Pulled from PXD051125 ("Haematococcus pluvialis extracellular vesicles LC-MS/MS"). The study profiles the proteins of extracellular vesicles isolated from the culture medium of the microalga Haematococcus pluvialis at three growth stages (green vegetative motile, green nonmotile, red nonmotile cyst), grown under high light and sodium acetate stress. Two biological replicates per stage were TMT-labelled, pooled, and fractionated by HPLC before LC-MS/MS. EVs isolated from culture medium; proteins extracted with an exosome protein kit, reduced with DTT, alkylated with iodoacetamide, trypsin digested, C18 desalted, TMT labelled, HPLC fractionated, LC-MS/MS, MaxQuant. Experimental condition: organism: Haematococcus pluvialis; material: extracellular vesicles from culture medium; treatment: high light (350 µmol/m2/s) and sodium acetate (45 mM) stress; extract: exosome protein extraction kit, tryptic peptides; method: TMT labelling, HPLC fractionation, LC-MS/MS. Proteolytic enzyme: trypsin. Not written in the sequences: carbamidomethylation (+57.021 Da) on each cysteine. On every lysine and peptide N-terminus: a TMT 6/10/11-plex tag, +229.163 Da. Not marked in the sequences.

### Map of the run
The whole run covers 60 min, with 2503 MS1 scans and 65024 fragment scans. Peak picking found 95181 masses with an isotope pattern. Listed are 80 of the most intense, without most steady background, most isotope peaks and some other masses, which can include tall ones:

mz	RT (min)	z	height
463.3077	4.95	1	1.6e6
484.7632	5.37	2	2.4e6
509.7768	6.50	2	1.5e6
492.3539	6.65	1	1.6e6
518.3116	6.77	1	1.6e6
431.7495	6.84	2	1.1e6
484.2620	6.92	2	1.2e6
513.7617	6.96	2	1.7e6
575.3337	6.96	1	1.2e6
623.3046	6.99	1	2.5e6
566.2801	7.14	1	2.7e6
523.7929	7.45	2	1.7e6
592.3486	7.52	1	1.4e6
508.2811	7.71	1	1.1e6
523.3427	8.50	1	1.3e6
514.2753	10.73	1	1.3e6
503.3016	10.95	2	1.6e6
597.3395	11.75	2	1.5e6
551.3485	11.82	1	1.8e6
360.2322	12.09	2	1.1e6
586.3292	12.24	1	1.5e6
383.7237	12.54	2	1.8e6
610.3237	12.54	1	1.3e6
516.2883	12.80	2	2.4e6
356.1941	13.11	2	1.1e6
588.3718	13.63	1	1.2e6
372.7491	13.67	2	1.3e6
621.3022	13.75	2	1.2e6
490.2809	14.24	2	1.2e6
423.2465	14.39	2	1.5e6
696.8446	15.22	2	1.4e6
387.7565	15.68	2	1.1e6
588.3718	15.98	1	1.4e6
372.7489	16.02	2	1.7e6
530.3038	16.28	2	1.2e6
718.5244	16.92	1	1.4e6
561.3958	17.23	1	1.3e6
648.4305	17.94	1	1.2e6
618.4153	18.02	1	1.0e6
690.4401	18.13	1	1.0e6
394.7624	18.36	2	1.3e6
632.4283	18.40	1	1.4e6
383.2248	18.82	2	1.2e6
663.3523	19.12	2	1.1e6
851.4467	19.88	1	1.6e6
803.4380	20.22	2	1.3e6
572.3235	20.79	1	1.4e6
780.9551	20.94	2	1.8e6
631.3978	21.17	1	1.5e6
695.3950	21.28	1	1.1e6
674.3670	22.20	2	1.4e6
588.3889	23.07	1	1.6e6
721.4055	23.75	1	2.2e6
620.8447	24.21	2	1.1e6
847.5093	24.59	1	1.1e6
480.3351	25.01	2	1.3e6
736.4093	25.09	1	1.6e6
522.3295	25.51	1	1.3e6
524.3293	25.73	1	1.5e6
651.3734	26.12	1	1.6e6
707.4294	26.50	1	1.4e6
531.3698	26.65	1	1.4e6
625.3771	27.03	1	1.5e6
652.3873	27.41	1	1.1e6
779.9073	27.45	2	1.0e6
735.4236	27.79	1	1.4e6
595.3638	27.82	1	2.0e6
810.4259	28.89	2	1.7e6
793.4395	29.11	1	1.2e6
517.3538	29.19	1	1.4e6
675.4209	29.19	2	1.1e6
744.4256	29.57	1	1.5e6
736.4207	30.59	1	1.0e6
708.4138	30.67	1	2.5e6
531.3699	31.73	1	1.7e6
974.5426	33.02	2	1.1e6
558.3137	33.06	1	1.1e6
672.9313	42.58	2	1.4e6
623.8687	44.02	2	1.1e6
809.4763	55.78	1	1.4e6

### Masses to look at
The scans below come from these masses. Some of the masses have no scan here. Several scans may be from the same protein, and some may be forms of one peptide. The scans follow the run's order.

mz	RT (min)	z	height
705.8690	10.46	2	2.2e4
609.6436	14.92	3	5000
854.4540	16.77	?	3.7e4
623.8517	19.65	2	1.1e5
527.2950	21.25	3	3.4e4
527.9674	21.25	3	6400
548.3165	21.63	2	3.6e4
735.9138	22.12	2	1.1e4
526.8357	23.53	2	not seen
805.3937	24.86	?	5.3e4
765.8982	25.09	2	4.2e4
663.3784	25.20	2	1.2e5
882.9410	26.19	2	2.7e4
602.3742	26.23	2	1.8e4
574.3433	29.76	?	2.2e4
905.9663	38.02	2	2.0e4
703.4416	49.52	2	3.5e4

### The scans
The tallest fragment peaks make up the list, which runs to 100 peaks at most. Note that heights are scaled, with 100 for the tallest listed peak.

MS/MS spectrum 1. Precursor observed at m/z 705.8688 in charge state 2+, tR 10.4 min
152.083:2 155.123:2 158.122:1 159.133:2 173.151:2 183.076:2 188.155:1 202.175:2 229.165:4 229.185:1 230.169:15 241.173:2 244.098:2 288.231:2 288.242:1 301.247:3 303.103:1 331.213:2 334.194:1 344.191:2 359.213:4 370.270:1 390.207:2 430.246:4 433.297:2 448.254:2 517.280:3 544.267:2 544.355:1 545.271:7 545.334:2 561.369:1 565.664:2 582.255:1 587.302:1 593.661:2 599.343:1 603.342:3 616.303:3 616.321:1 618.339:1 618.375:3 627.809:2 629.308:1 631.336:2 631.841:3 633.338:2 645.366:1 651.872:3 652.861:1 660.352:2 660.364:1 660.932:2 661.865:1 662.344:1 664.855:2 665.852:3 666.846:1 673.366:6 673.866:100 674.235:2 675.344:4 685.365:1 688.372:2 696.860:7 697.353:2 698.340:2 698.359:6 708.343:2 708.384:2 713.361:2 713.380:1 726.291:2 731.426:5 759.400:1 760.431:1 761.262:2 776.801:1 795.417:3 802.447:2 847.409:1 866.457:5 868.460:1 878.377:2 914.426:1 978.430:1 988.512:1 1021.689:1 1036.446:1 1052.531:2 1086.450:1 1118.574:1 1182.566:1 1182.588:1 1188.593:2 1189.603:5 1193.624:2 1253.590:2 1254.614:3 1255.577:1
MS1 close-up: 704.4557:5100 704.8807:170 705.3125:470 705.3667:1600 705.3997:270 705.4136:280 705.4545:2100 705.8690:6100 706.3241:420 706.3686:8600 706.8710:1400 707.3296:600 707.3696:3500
First choice: EADASM[Oxidation]QGK
How sure: highly likely, 90%
Labelled peaks: tag ion (230.169), a1 (331.213), b1 (359.213), b2 (430.246), y2 (433.297), a3 (517.280), b3 (545.271), b4 (616.321), p-CH4SO++ (673.866), p-H2O++ (696.860), p-NH3++ (697.353), y4 (708.384), y5 (795.417), y6 (866.457), b7 (978.430), y8 (1052.531)

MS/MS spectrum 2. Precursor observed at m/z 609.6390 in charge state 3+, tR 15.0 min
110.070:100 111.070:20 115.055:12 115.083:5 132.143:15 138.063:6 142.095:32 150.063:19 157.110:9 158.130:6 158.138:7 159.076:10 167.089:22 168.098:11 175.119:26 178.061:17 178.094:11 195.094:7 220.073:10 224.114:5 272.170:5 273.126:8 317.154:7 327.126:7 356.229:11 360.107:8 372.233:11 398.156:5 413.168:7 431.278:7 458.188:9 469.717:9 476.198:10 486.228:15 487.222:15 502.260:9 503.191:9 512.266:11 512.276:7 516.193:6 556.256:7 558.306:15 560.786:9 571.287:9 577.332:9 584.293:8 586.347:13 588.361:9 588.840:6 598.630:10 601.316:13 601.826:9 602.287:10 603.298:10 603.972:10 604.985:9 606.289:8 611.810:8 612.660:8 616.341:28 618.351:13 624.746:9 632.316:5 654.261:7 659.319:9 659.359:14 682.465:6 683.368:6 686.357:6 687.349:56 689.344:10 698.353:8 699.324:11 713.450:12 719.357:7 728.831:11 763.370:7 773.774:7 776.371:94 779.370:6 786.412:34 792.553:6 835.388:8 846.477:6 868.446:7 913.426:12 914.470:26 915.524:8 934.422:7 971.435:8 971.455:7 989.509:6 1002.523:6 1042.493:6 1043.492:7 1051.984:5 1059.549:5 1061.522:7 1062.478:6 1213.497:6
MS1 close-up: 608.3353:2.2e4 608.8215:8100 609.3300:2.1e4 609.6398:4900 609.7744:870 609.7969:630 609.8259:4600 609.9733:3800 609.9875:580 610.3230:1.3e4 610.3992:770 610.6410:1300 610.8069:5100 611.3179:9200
First choice: AEGAEVAGHCGEGVVR
How sure: almost certain, 99%
Labelled peaks: immonium H (110.070), y1 (175.119), y3-NH3 (356.229), b4 (558.306), b10++ (606.289), y6 (616.341), a5 (659.359), b5 (687.349), b12++ (699.324), y7 (776.371), b6 (786.412), y8 (913.426), b8 (914.470)

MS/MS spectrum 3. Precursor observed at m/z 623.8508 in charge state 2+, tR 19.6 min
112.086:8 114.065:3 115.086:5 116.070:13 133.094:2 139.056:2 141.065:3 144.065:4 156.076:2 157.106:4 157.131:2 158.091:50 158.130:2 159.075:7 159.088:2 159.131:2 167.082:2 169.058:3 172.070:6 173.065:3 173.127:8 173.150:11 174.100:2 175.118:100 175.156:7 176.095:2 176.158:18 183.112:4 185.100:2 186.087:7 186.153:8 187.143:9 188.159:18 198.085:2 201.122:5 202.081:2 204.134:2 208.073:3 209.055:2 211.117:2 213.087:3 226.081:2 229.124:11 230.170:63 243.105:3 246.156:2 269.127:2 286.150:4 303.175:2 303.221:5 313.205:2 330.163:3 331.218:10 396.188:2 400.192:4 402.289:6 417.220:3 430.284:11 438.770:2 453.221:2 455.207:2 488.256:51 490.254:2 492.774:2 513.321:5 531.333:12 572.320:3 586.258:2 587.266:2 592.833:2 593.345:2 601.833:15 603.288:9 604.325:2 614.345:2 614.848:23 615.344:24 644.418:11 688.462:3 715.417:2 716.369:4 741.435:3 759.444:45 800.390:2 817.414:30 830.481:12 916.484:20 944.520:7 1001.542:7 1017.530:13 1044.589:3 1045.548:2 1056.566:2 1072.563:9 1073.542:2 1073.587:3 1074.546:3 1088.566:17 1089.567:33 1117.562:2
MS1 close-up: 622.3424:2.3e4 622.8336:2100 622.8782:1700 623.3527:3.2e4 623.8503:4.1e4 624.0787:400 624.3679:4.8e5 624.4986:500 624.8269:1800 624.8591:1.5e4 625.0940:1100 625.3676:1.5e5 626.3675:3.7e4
First choice: TVTIDANGAR
How sure: almost certain, 99%
Labelled peaks: immonium R-NH3 (112.086), y1-H2O (157.106), y1-NH3 (158.091), internal-NG (172.070), internal-VT-CO (173.127), y1 (175.118), internal-VT-H2O (183.112), internal-AN (186.087), internal-VT (201.122), tag ion (230.170), y2 (246.156), y3-NH3 (286.150), y3 (303.175), a1 (303.221), internal-TID (330.163), b1 (331.218), y4-NH3 (400.192), a2 (402.289), y4 (417.220), b2 (430.284), y5 (488.256), b3-H2O (513.321), b3 (531.333), y6-NH3 (586.258), y6 (603.288), p-H2O++ (614.848), p-NH3++ (615.344), b4 (644.418), y7 (716.369), b5-H2O (741.435), b5 (759.444), y8-NH3 (800.390), y8 (817.414), b6 (830.481), y9 (916.484), b7 (944.520), b8 (1001.542)

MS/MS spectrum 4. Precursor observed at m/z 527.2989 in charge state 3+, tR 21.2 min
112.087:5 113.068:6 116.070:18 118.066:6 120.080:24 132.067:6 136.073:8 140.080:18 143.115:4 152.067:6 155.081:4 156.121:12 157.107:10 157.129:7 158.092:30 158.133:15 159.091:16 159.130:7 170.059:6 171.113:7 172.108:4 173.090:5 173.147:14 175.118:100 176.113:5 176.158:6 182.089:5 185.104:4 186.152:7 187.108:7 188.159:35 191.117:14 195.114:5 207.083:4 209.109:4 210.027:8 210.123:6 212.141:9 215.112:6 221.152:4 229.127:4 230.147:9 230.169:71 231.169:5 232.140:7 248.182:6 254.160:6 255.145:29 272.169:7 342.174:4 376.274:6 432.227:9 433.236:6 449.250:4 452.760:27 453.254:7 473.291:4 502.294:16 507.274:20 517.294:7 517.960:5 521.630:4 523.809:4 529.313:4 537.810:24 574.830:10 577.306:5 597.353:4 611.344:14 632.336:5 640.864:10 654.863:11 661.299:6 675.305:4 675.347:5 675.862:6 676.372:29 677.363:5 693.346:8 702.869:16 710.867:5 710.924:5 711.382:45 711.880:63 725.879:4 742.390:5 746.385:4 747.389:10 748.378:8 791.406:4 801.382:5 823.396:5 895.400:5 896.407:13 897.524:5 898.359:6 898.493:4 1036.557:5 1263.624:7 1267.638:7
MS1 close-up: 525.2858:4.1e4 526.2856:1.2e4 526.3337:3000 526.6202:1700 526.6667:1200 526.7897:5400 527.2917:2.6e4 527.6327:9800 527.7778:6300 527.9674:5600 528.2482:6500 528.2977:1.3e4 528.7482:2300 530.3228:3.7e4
First choice: SDKDVAFSPR
How sure: almost certain, 99%
Labelled peaks: immonium R-NH3 (112.087), immonium F (120.080), y1-H2O (157.107), y1-NH3 (158.092), y1 (175.118), tag ion (230.169), y2-H2O (254.160), y2-NH3 (255.145), y2 (272.169), y3-NH3 (342.174), b2 (432.227), b4++ (452.760), b5++ (502.294), p-NH3+++ (521.630), b6++ (537.810), y8++ (574.830), y5 (577.306), b7++ (611.344), y9++ (632.336), b8++ (654.863), y6 (676.372), y7 (791.406)

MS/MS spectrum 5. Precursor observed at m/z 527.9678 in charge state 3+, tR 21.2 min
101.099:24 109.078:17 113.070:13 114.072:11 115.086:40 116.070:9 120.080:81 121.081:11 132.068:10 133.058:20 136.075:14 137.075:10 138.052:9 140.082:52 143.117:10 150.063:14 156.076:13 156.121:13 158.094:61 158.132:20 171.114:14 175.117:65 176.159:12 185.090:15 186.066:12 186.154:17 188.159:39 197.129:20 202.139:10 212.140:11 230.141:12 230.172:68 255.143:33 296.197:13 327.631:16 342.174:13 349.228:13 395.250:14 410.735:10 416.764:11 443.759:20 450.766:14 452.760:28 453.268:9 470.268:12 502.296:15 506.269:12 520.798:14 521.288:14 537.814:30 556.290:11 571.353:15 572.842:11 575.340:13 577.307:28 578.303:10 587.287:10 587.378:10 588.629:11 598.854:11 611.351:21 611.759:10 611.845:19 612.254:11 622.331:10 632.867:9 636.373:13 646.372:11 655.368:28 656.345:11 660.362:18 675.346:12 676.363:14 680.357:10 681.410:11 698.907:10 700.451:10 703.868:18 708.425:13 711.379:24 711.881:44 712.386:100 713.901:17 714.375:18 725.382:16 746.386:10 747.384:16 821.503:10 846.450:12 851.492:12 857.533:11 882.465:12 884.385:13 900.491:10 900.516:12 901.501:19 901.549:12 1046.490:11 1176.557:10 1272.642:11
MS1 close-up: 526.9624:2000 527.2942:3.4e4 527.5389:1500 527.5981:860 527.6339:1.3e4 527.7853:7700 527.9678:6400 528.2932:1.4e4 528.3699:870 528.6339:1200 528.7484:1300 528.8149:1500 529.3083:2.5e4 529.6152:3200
First choice: SDKDVAFSPR at M+2
How sure: almost certain, 98%
Labelled peaks: immonium F (120.080), y1-NH3 (158.094), y1 (175.117), tag ion (230.172), y2-NH3 (255.143), y3-NH3 (342.174), b3++ (395.250), b4-H2O++ (443.759), b4++ (452.760), b5++ (502.296), y4 (506.269), p-H2O+++ (521.288), b6++ (537.814), y5 (577.307), b7++ (611.351)

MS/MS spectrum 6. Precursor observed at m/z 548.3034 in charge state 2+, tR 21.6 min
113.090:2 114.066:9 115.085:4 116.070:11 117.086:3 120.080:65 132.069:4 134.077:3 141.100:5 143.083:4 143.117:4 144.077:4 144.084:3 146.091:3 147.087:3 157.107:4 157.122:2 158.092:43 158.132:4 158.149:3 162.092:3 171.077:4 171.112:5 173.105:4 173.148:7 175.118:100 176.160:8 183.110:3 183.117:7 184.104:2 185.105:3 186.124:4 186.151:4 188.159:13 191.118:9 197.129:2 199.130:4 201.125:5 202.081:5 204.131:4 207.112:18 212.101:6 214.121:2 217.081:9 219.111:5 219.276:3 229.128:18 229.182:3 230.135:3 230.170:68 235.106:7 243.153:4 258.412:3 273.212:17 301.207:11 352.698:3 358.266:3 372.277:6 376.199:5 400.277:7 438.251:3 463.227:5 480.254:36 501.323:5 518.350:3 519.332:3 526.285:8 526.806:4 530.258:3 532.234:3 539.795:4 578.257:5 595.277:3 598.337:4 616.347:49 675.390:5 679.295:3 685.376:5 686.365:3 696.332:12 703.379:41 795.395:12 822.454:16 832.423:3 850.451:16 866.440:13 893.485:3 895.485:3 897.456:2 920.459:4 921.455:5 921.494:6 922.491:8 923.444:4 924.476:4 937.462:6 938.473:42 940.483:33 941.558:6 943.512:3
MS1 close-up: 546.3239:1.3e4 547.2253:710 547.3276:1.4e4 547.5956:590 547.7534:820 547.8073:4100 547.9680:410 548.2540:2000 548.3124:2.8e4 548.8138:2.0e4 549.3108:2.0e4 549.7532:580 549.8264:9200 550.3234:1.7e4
First choice: AVTDSFAR
How sure: almost certain, 99%
Labelled peaks: immonium F (120.080), y1-H2O (157.107), y1-NH3 (158.092), y1 (175.118), internal-VT-H2O (183.110), internal-FA-CO (191.118), internal-VT (201.125), internal-SF-CO (207.112), internal-TD (217.081), internal-FA (219.111), y2-NH3 (229.128), tag ion (230.170), internal-SF (235.106), a1 (273.212), b1 (301.207), a2 (372.277), y3-NH3 (376.199), b2 (400.277), y4-NH3 (463.227), y4 (480.254), b3 (501.323), p-NH3++ (539.795), y5-NH3 (578.257), y5 (595.277), b4-H2O (598.337), b4 (616.347), a5 (675.390), y6-NH3 (679.295), b5-H2O (685.376), y6 (696.332), b5 (703.379), y7 (795.395), a6 (822.454), b6 (850.451), a7 (893.485), b7 (921.494)

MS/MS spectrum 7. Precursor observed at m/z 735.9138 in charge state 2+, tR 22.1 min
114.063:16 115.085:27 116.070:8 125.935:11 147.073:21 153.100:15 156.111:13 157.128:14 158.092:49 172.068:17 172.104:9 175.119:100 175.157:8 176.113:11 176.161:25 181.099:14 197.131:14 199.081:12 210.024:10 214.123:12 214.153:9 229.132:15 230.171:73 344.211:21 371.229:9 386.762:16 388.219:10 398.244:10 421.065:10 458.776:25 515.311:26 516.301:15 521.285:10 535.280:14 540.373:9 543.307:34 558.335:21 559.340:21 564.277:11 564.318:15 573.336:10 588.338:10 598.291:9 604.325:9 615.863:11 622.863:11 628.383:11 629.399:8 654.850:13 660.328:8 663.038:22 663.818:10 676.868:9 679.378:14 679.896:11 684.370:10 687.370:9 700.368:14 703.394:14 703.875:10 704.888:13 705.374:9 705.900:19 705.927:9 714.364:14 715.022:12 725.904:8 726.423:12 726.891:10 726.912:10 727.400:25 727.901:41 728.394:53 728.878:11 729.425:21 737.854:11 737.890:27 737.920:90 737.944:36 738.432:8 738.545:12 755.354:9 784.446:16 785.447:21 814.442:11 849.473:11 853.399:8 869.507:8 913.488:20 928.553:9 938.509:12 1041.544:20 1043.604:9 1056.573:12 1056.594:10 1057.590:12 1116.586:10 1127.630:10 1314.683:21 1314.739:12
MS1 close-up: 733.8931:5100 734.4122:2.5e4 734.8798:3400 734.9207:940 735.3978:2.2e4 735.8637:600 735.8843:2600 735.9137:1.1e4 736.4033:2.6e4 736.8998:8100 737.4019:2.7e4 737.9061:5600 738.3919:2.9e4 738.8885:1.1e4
First choice: NAQLQEQLAAR
How sure: almost certain, 99%
Labelled peaks: y1-NH3 (158.092), y1 (175.119), y2-NH3 (229.132), tag ion (230.171), b1 (344.211), a3 (515.311), b3 (543.307), y5 (558.335), y10++ (564.318), y6 (687.370), p-H2O++ (726.912), p-NH3++ (727.400), p-NH3++ M+1 (727.901), b5 (784.446), b6 (913.488), b7 (1041.544), y9 (1056.573), y10 (1127.630)

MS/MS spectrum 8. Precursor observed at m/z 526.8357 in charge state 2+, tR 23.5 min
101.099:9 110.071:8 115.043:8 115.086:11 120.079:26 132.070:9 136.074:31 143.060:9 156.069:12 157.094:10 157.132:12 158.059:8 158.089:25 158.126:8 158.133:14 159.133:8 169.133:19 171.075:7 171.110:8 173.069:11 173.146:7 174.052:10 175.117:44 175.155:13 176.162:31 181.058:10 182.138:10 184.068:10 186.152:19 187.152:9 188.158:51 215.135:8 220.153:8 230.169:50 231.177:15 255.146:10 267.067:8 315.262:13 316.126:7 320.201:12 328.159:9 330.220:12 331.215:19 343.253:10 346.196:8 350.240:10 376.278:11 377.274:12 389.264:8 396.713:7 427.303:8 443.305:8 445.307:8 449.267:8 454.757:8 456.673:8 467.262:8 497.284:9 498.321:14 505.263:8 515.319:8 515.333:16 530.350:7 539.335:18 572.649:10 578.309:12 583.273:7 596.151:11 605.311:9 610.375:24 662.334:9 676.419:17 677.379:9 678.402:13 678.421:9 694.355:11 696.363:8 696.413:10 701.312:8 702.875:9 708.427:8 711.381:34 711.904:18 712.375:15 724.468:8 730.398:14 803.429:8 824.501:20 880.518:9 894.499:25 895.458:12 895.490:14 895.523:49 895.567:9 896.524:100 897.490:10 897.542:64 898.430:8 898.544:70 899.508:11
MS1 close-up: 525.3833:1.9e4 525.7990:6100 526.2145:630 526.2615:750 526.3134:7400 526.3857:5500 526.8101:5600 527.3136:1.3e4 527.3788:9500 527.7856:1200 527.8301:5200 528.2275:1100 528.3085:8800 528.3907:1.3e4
First choice: unassigned

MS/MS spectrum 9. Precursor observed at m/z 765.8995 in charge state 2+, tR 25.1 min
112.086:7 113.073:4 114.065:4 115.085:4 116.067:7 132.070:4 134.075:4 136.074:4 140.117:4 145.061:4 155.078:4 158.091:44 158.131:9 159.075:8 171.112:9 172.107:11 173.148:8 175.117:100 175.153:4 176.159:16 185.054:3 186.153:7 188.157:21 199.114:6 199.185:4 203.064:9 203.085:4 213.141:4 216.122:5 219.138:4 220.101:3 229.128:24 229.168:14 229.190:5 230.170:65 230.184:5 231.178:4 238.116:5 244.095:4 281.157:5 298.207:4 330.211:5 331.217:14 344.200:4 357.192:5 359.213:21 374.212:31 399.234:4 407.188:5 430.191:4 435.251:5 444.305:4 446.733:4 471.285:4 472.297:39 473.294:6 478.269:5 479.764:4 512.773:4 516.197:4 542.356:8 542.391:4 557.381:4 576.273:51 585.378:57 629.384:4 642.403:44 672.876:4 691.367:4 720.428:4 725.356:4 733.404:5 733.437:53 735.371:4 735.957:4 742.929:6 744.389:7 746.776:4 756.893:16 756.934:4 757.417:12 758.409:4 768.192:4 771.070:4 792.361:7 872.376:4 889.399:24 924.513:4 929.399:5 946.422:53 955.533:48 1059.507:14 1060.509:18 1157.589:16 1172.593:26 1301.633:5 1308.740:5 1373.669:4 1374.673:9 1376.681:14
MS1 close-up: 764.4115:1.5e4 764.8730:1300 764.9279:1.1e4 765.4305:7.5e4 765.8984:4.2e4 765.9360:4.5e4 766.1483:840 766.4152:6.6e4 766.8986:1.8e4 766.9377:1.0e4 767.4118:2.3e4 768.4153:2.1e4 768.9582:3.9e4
First choice: ELLGPTDSDQAR
How sure: almost certain, 99%
Labelled peaks: immonium R-NH3 (112.086), y1-NH3 (158.091), internal-LG (171.112), y1 (175.117), internal-DS-H2O (185.054), internal-DS (203.064), y2-NH3 (229.128), tag ion (230.170), internal-DQ (244.095), a1 (331.217), y3-NH3 (357.192), b1 (359.213), y3 (374.212), a2 (444.305), b2 (472.297), internal-PTDSD (516.197), a3 (557.381), y5 (576.273), b3 (585.378), b4 (642.403), p-H2O++ (756.893), y8-NH3 (872.376), y8 (889.399), y9-NH3 (929.399), y9 (946.422), b7 (955.533), y10 (1059.507), y10 M+1 (1060.509), b9 (1157.589), y11 (1172.593)

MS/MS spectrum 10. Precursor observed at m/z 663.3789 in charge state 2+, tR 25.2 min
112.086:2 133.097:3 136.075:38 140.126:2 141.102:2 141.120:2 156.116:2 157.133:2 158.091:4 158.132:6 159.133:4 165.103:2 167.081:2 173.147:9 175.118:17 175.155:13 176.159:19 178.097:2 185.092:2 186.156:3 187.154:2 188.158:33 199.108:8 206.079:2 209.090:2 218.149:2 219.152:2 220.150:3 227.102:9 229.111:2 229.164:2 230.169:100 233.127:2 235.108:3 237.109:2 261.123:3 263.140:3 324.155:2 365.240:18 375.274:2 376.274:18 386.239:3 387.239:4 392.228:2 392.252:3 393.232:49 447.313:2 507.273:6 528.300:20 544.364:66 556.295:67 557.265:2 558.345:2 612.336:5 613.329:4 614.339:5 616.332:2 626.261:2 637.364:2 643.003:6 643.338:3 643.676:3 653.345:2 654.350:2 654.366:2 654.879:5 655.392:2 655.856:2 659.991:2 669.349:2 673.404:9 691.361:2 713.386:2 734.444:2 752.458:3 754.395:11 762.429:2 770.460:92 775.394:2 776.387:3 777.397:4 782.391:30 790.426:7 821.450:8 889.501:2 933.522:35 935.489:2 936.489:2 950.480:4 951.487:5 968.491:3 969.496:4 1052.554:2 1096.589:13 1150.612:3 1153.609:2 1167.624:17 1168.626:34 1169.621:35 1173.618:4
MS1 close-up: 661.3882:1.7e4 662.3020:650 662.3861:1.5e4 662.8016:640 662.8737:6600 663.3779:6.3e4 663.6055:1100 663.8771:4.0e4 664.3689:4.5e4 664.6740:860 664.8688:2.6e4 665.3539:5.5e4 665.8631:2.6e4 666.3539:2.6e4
First choice: YYPEPAK
How sure: almost certain, 99%
Labelled peaks: immonium Y (136.075), internal-PE-CO (199.108), internal-PE-H2O (209.090), internal-PE (227.102), tag ion (230.169), internal-YP-CO (233.127), internal-YP (261.123), internal-PEP (324.155), a1 (365.240), y1 (376.274), b1 (393.232), y2 (447.313), a2 (528.300), y3 (544.364), b2 (556.295), b3 (653.345), p-H2O++ (654.366), y4-H2O (655.392), y4 (673.404), a4 (754.395), y5 (770.460), b4 (782.391), y6 (933.522), b6 (950.480)

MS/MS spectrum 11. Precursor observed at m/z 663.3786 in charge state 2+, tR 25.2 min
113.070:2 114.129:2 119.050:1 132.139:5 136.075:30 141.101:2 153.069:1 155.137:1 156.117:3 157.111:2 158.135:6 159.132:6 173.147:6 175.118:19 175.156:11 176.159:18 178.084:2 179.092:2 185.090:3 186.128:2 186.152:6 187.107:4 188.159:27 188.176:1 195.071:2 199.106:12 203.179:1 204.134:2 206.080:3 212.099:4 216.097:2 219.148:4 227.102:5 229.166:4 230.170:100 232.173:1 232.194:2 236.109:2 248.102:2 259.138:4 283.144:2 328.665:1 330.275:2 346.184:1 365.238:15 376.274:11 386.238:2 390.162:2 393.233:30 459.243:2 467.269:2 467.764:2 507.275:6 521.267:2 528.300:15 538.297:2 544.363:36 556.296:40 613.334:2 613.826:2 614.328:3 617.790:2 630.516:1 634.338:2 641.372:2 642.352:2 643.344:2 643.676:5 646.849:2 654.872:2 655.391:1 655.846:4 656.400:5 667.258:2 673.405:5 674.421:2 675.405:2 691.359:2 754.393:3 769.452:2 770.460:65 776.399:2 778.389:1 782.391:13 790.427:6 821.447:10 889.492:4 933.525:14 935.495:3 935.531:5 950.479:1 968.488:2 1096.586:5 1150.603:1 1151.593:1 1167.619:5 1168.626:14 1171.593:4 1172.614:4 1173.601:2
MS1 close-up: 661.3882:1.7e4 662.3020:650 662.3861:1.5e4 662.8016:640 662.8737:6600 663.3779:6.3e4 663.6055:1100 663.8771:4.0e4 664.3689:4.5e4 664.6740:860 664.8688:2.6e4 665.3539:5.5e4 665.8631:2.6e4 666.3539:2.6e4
Same precursor as scan 10 and at about the same time. Recurring here: scan 10's b2, b4, b6, y1, y3, y4, y5 and y6.
First choice: YYPEPAK
How sure: more likely than not, 80%
Labelled peaks: immonium Y (136.075), internal-PE-CO (199.106), internal-PE (227.102), tag ion (230.170), a1 (365.238), y1 (376.274), internal-YPE (390.162), b1 (393.233), y6++ (467.269), a2 (528.300), y3 (544.363), b2 (556.296), p-NH3++ (654.872), y4-H2O (655.391), y4 (673.405), a4 (754.393), y5 (770.460), b4 (782.391), y6 (933.525), b6 (950.479)

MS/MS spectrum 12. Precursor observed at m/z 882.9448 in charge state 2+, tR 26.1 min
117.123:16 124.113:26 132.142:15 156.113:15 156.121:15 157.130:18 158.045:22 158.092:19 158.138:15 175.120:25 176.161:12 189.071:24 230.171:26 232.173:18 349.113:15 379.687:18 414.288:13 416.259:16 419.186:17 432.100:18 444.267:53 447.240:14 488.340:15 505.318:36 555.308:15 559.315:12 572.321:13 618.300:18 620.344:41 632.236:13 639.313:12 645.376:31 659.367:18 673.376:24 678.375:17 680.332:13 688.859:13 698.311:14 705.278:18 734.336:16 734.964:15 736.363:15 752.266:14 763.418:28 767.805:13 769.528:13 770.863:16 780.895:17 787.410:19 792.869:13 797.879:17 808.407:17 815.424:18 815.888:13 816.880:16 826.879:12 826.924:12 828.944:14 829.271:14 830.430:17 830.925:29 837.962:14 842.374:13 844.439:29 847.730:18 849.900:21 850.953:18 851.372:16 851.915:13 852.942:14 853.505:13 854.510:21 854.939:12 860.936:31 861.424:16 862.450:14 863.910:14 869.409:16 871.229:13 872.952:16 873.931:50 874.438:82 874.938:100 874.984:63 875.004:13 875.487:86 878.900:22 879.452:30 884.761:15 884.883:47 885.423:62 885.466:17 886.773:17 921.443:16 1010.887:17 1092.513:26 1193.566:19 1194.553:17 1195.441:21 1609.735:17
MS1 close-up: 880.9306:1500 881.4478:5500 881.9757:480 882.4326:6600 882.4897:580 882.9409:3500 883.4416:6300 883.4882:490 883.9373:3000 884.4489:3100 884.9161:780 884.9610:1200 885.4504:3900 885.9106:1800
First choice: DVQTNGWDDEK
How sure: almost certain, 99%
Labelled peaks: tag ion (230.171), b2 (444.267), y2 (505.318), b3-NH3 (555.308), b3 (572.321), y3 (620.344), a4 (645.376), b4 (673.376), b5 (787.410), b6 (844.439), p-H2O++ (873.931), p-NH3++ (874.438), p-NH3++ M+1 (874.938), y5 (921.443), y7 (1092.513), y8 (1193.566)

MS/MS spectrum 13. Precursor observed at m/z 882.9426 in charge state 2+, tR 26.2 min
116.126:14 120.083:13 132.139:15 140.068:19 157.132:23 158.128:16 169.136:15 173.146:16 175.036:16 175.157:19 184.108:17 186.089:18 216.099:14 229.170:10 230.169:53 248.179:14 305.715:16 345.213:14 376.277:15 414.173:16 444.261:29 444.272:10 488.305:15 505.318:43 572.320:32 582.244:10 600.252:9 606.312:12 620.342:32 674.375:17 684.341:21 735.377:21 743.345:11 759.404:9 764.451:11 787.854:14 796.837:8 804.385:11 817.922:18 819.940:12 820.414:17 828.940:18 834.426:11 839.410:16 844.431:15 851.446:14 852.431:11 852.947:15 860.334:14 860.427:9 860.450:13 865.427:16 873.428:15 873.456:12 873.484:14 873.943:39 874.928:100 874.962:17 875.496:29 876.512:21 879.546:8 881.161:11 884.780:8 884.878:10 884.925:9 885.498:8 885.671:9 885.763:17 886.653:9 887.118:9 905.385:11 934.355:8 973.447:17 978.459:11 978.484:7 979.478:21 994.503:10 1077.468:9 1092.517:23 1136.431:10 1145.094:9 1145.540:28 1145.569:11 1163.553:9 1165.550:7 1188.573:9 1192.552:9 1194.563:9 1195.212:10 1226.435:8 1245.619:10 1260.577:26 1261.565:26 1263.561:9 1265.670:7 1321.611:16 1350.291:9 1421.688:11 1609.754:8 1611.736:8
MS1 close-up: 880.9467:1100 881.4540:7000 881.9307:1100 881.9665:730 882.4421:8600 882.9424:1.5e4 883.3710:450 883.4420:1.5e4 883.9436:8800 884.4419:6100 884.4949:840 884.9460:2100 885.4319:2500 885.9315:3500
The same precursor as scan 12 and at about the same time. Shared peaks include that scan's b2, b3, b6, y2, y3 and y7.
First choice: DVQTNGWDDEK
How sure: almost certain, 99%
Labelled peaks: tag ion (230.169), y1 (376.277), b2 (444.261), y2 (505.318), b3 (572.320), y3 (620.342), y4 (735.377), b6 (844.431), p-H2O++ (873.943), y6 (978.484), y7 (1092.517), b8 (1145.540), b9 (1260.577), y9 (1321.611)

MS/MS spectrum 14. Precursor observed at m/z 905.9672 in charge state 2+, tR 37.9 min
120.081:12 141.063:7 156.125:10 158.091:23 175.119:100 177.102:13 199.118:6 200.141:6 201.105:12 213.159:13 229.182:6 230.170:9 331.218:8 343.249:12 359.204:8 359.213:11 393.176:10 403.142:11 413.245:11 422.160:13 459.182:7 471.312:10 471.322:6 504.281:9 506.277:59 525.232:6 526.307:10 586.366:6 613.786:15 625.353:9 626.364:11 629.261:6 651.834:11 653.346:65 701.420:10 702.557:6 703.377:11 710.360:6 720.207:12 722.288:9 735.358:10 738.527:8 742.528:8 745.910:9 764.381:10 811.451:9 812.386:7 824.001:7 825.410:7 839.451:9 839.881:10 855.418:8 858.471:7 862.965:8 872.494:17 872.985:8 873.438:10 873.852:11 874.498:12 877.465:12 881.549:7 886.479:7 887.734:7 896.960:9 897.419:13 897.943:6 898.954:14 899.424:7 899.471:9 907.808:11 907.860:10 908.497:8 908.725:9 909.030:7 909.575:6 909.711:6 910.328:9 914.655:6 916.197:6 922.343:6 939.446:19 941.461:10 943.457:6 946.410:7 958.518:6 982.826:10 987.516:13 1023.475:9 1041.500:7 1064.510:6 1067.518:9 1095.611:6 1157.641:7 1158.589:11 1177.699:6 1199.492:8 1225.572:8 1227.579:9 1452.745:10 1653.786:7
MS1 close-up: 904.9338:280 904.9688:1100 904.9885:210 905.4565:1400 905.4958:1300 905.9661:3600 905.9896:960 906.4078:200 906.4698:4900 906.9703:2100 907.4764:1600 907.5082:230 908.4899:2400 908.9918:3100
First choice: EFFGNDTANIVQAR
How sure: almost certain, 99%
Labelled peaks: immonium F (120.081), y1-NH3 (158.091), y1 (175.119), tag ion (230.170), a1 (331.218), b1 (359.213), b2 (506.277), y5 (586.366), a3 (625.353), b3 (653.346), b4 (710.360), y8 (872.494), p-H2O++ (896.960), b6 (939.446), y9 (987.516), b7-NH3 (1023.475), y11 (1158.589), b9 (1225.572), y13 (1452.745)

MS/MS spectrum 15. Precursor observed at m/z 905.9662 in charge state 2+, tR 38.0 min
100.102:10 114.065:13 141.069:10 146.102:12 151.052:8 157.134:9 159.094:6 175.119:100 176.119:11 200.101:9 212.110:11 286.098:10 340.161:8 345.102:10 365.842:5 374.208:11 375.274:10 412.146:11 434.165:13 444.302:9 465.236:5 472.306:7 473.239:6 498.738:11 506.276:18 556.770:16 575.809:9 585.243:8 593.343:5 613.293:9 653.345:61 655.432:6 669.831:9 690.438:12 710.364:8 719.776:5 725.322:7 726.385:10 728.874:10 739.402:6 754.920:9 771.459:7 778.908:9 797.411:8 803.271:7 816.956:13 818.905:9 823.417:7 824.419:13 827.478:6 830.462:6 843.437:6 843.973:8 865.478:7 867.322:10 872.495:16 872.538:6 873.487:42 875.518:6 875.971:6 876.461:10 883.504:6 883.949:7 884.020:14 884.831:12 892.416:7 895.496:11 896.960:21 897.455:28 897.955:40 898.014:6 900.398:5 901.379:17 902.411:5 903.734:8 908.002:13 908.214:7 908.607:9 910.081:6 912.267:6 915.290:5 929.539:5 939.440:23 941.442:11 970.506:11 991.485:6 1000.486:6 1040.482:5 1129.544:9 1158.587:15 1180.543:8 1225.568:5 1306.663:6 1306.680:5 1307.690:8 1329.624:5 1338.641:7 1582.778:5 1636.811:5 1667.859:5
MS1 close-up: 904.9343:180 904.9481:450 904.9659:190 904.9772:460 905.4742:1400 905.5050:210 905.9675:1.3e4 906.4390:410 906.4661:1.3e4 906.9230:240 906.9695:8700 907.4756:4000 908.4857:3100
The same precursor as scan 14 and at about the same time. Shared peaks include that scan's b2, b3, b4, b6, b9, y1, y8 and y11.
First choice: EFFGNDTANIVQAR
How sure: almost certain, 99%
Labelled peaks: y1 (175.119), y3 (374.208), internal-FGND (434.165), b2 (506.276), b3 (653.345), b4 (710.364), y7 (771.459), b5 (824.419), y8 (872.495), p-H2O++ (896.960), p-NH3++ (897.455), p-NH3++ M+1 (897.955), b6 (939.440), y9-NH3 (970.506), b7 (1040.482), y11 (1158.587), b9 (1225.568), b10 (1338.641), b13 (1636.811)

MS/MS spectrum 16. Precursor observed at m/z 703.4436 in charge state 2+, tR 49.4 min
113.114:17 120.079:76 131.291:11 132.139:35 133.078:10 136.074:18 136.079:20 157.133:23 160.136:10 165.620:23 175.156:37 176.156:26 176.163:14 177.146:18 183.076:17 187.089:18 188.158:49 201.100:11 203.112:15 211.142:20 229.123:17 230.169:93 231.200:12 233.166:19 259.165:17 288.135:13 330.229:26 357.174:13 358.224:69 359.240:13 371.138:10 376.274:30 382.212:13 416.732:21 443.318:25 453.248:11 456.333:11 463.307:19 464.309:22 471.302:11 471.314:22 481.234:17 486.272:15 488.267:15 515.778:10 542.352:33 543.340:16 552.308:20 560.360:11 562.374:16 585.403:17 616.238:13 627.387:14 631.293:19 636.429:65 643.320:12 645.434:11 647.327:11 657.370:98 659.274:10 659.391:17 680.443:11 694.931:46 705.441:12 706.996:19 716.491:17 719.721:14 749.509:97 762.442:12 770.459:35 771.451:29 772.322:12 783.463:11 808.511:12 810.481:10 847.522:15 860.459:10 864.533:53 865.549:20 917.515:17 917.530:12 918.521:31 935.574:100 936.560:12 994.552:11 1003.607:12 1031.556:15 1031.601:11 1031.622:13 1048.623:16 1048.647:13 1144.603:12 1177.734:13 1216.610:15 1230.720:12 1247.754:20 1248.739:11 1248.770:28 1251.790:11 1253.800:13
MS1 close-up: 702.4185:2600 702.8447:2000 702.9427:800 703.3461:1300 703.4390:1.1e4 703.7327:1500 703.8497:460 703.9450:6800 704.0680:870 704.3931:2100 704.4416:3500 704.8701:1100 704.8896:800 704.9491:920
First choice: QIADIFLK
How sure: almost certain, 99%
Labelled peaks: immonium F (120.079), tag ion (230.169), a1 (330.229), b1 (358.224), y1 (376.274), a2 (443.318), b2 (471.314), b3 (542.352), y3 (636.429), b4 (657.370), p-NH3++ (694.931), y4 (749.509), b5 (770.459), y5-NH3 (847.522), y5 (864.533), b6 (917.530), y6 (935.574), y7-NH3 (1031.622), y7 (1048.647)

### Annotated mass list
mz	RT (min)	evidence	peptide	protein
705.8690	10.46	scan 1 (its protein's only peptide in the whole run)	EADASM[Oxidation]QGK	Uncharacterized protein (A0A699YU50) (rests on one peptide)
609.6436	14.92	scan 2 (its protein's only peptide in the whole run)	AEGAEVAGHCGEGVVR	RNA helicase (A0A699Z259) (rests on one peptide)
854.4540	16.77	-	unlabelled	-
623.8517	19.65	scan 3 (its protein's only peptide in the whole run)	TVTIDANGAR	proteasome endopeptidase complex (A0A699YSS4) (rests on one peptide)
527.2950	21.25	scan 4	SDKDVAFSPR	diacylglycerol O-acyltransferase (A0A872ZLT6)
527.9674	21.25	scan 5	SDKDVAFSPR at M+2	diacylglycerol O-acyltransferase (A0A872ZLT6)
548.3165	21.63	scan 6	AVTDSFAR	UVR domain-containing protein (A0A6A0A789)
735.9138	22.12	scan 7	NAQLQEQLAAR	diacylglycerol O-acyltransferase (A0A872ZLT6)
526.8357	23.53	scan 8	unlabelled	-
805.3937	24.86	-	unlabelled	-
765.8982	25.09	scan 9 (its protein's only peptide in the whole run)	ELLGPTDSDQAR	Nucleoside diphosphate kinase (A0A6A0AJ62) (rests on one peptide)
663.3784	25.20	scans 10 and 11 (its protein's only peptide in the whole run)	YYPEPAK	Proteasome subunit beta (A0A699YNR4) (rests on one peptide)
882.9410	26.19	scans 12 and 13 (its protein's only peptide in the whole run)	DVQTNGWDDEK	Uncharacterized protein (A0A699ZRL9) (rests on one peptide)
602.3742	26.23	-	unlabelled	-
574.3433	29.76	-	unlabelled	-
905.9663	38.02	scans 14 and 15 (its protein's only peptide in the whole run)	EFFGNDTANIVQAR	Ubiquinol-cytochrome c chaperone domain-containing protein (A0A699ZH33) (rests on one peptide)
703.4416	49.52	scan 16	QIADIFLK	UVR domain-containing protein (A0A6A0A789)

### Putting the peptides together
- Scans 4, 5 and 7: 2 peptides of diacylglycerol O-acyltransferase (A0A872ZLT6, Haematococcus lacustris). These scans cover residues 50-60 and 100-109 of its 828 residues.
- Scans 6 and 16: 2 peptides of UVR domain-containing protein (HaLaN_26979, A0A6A0A789, Haematococcus lacustris). These scans cover residues 56-63 and 334-341 of its 436 residues.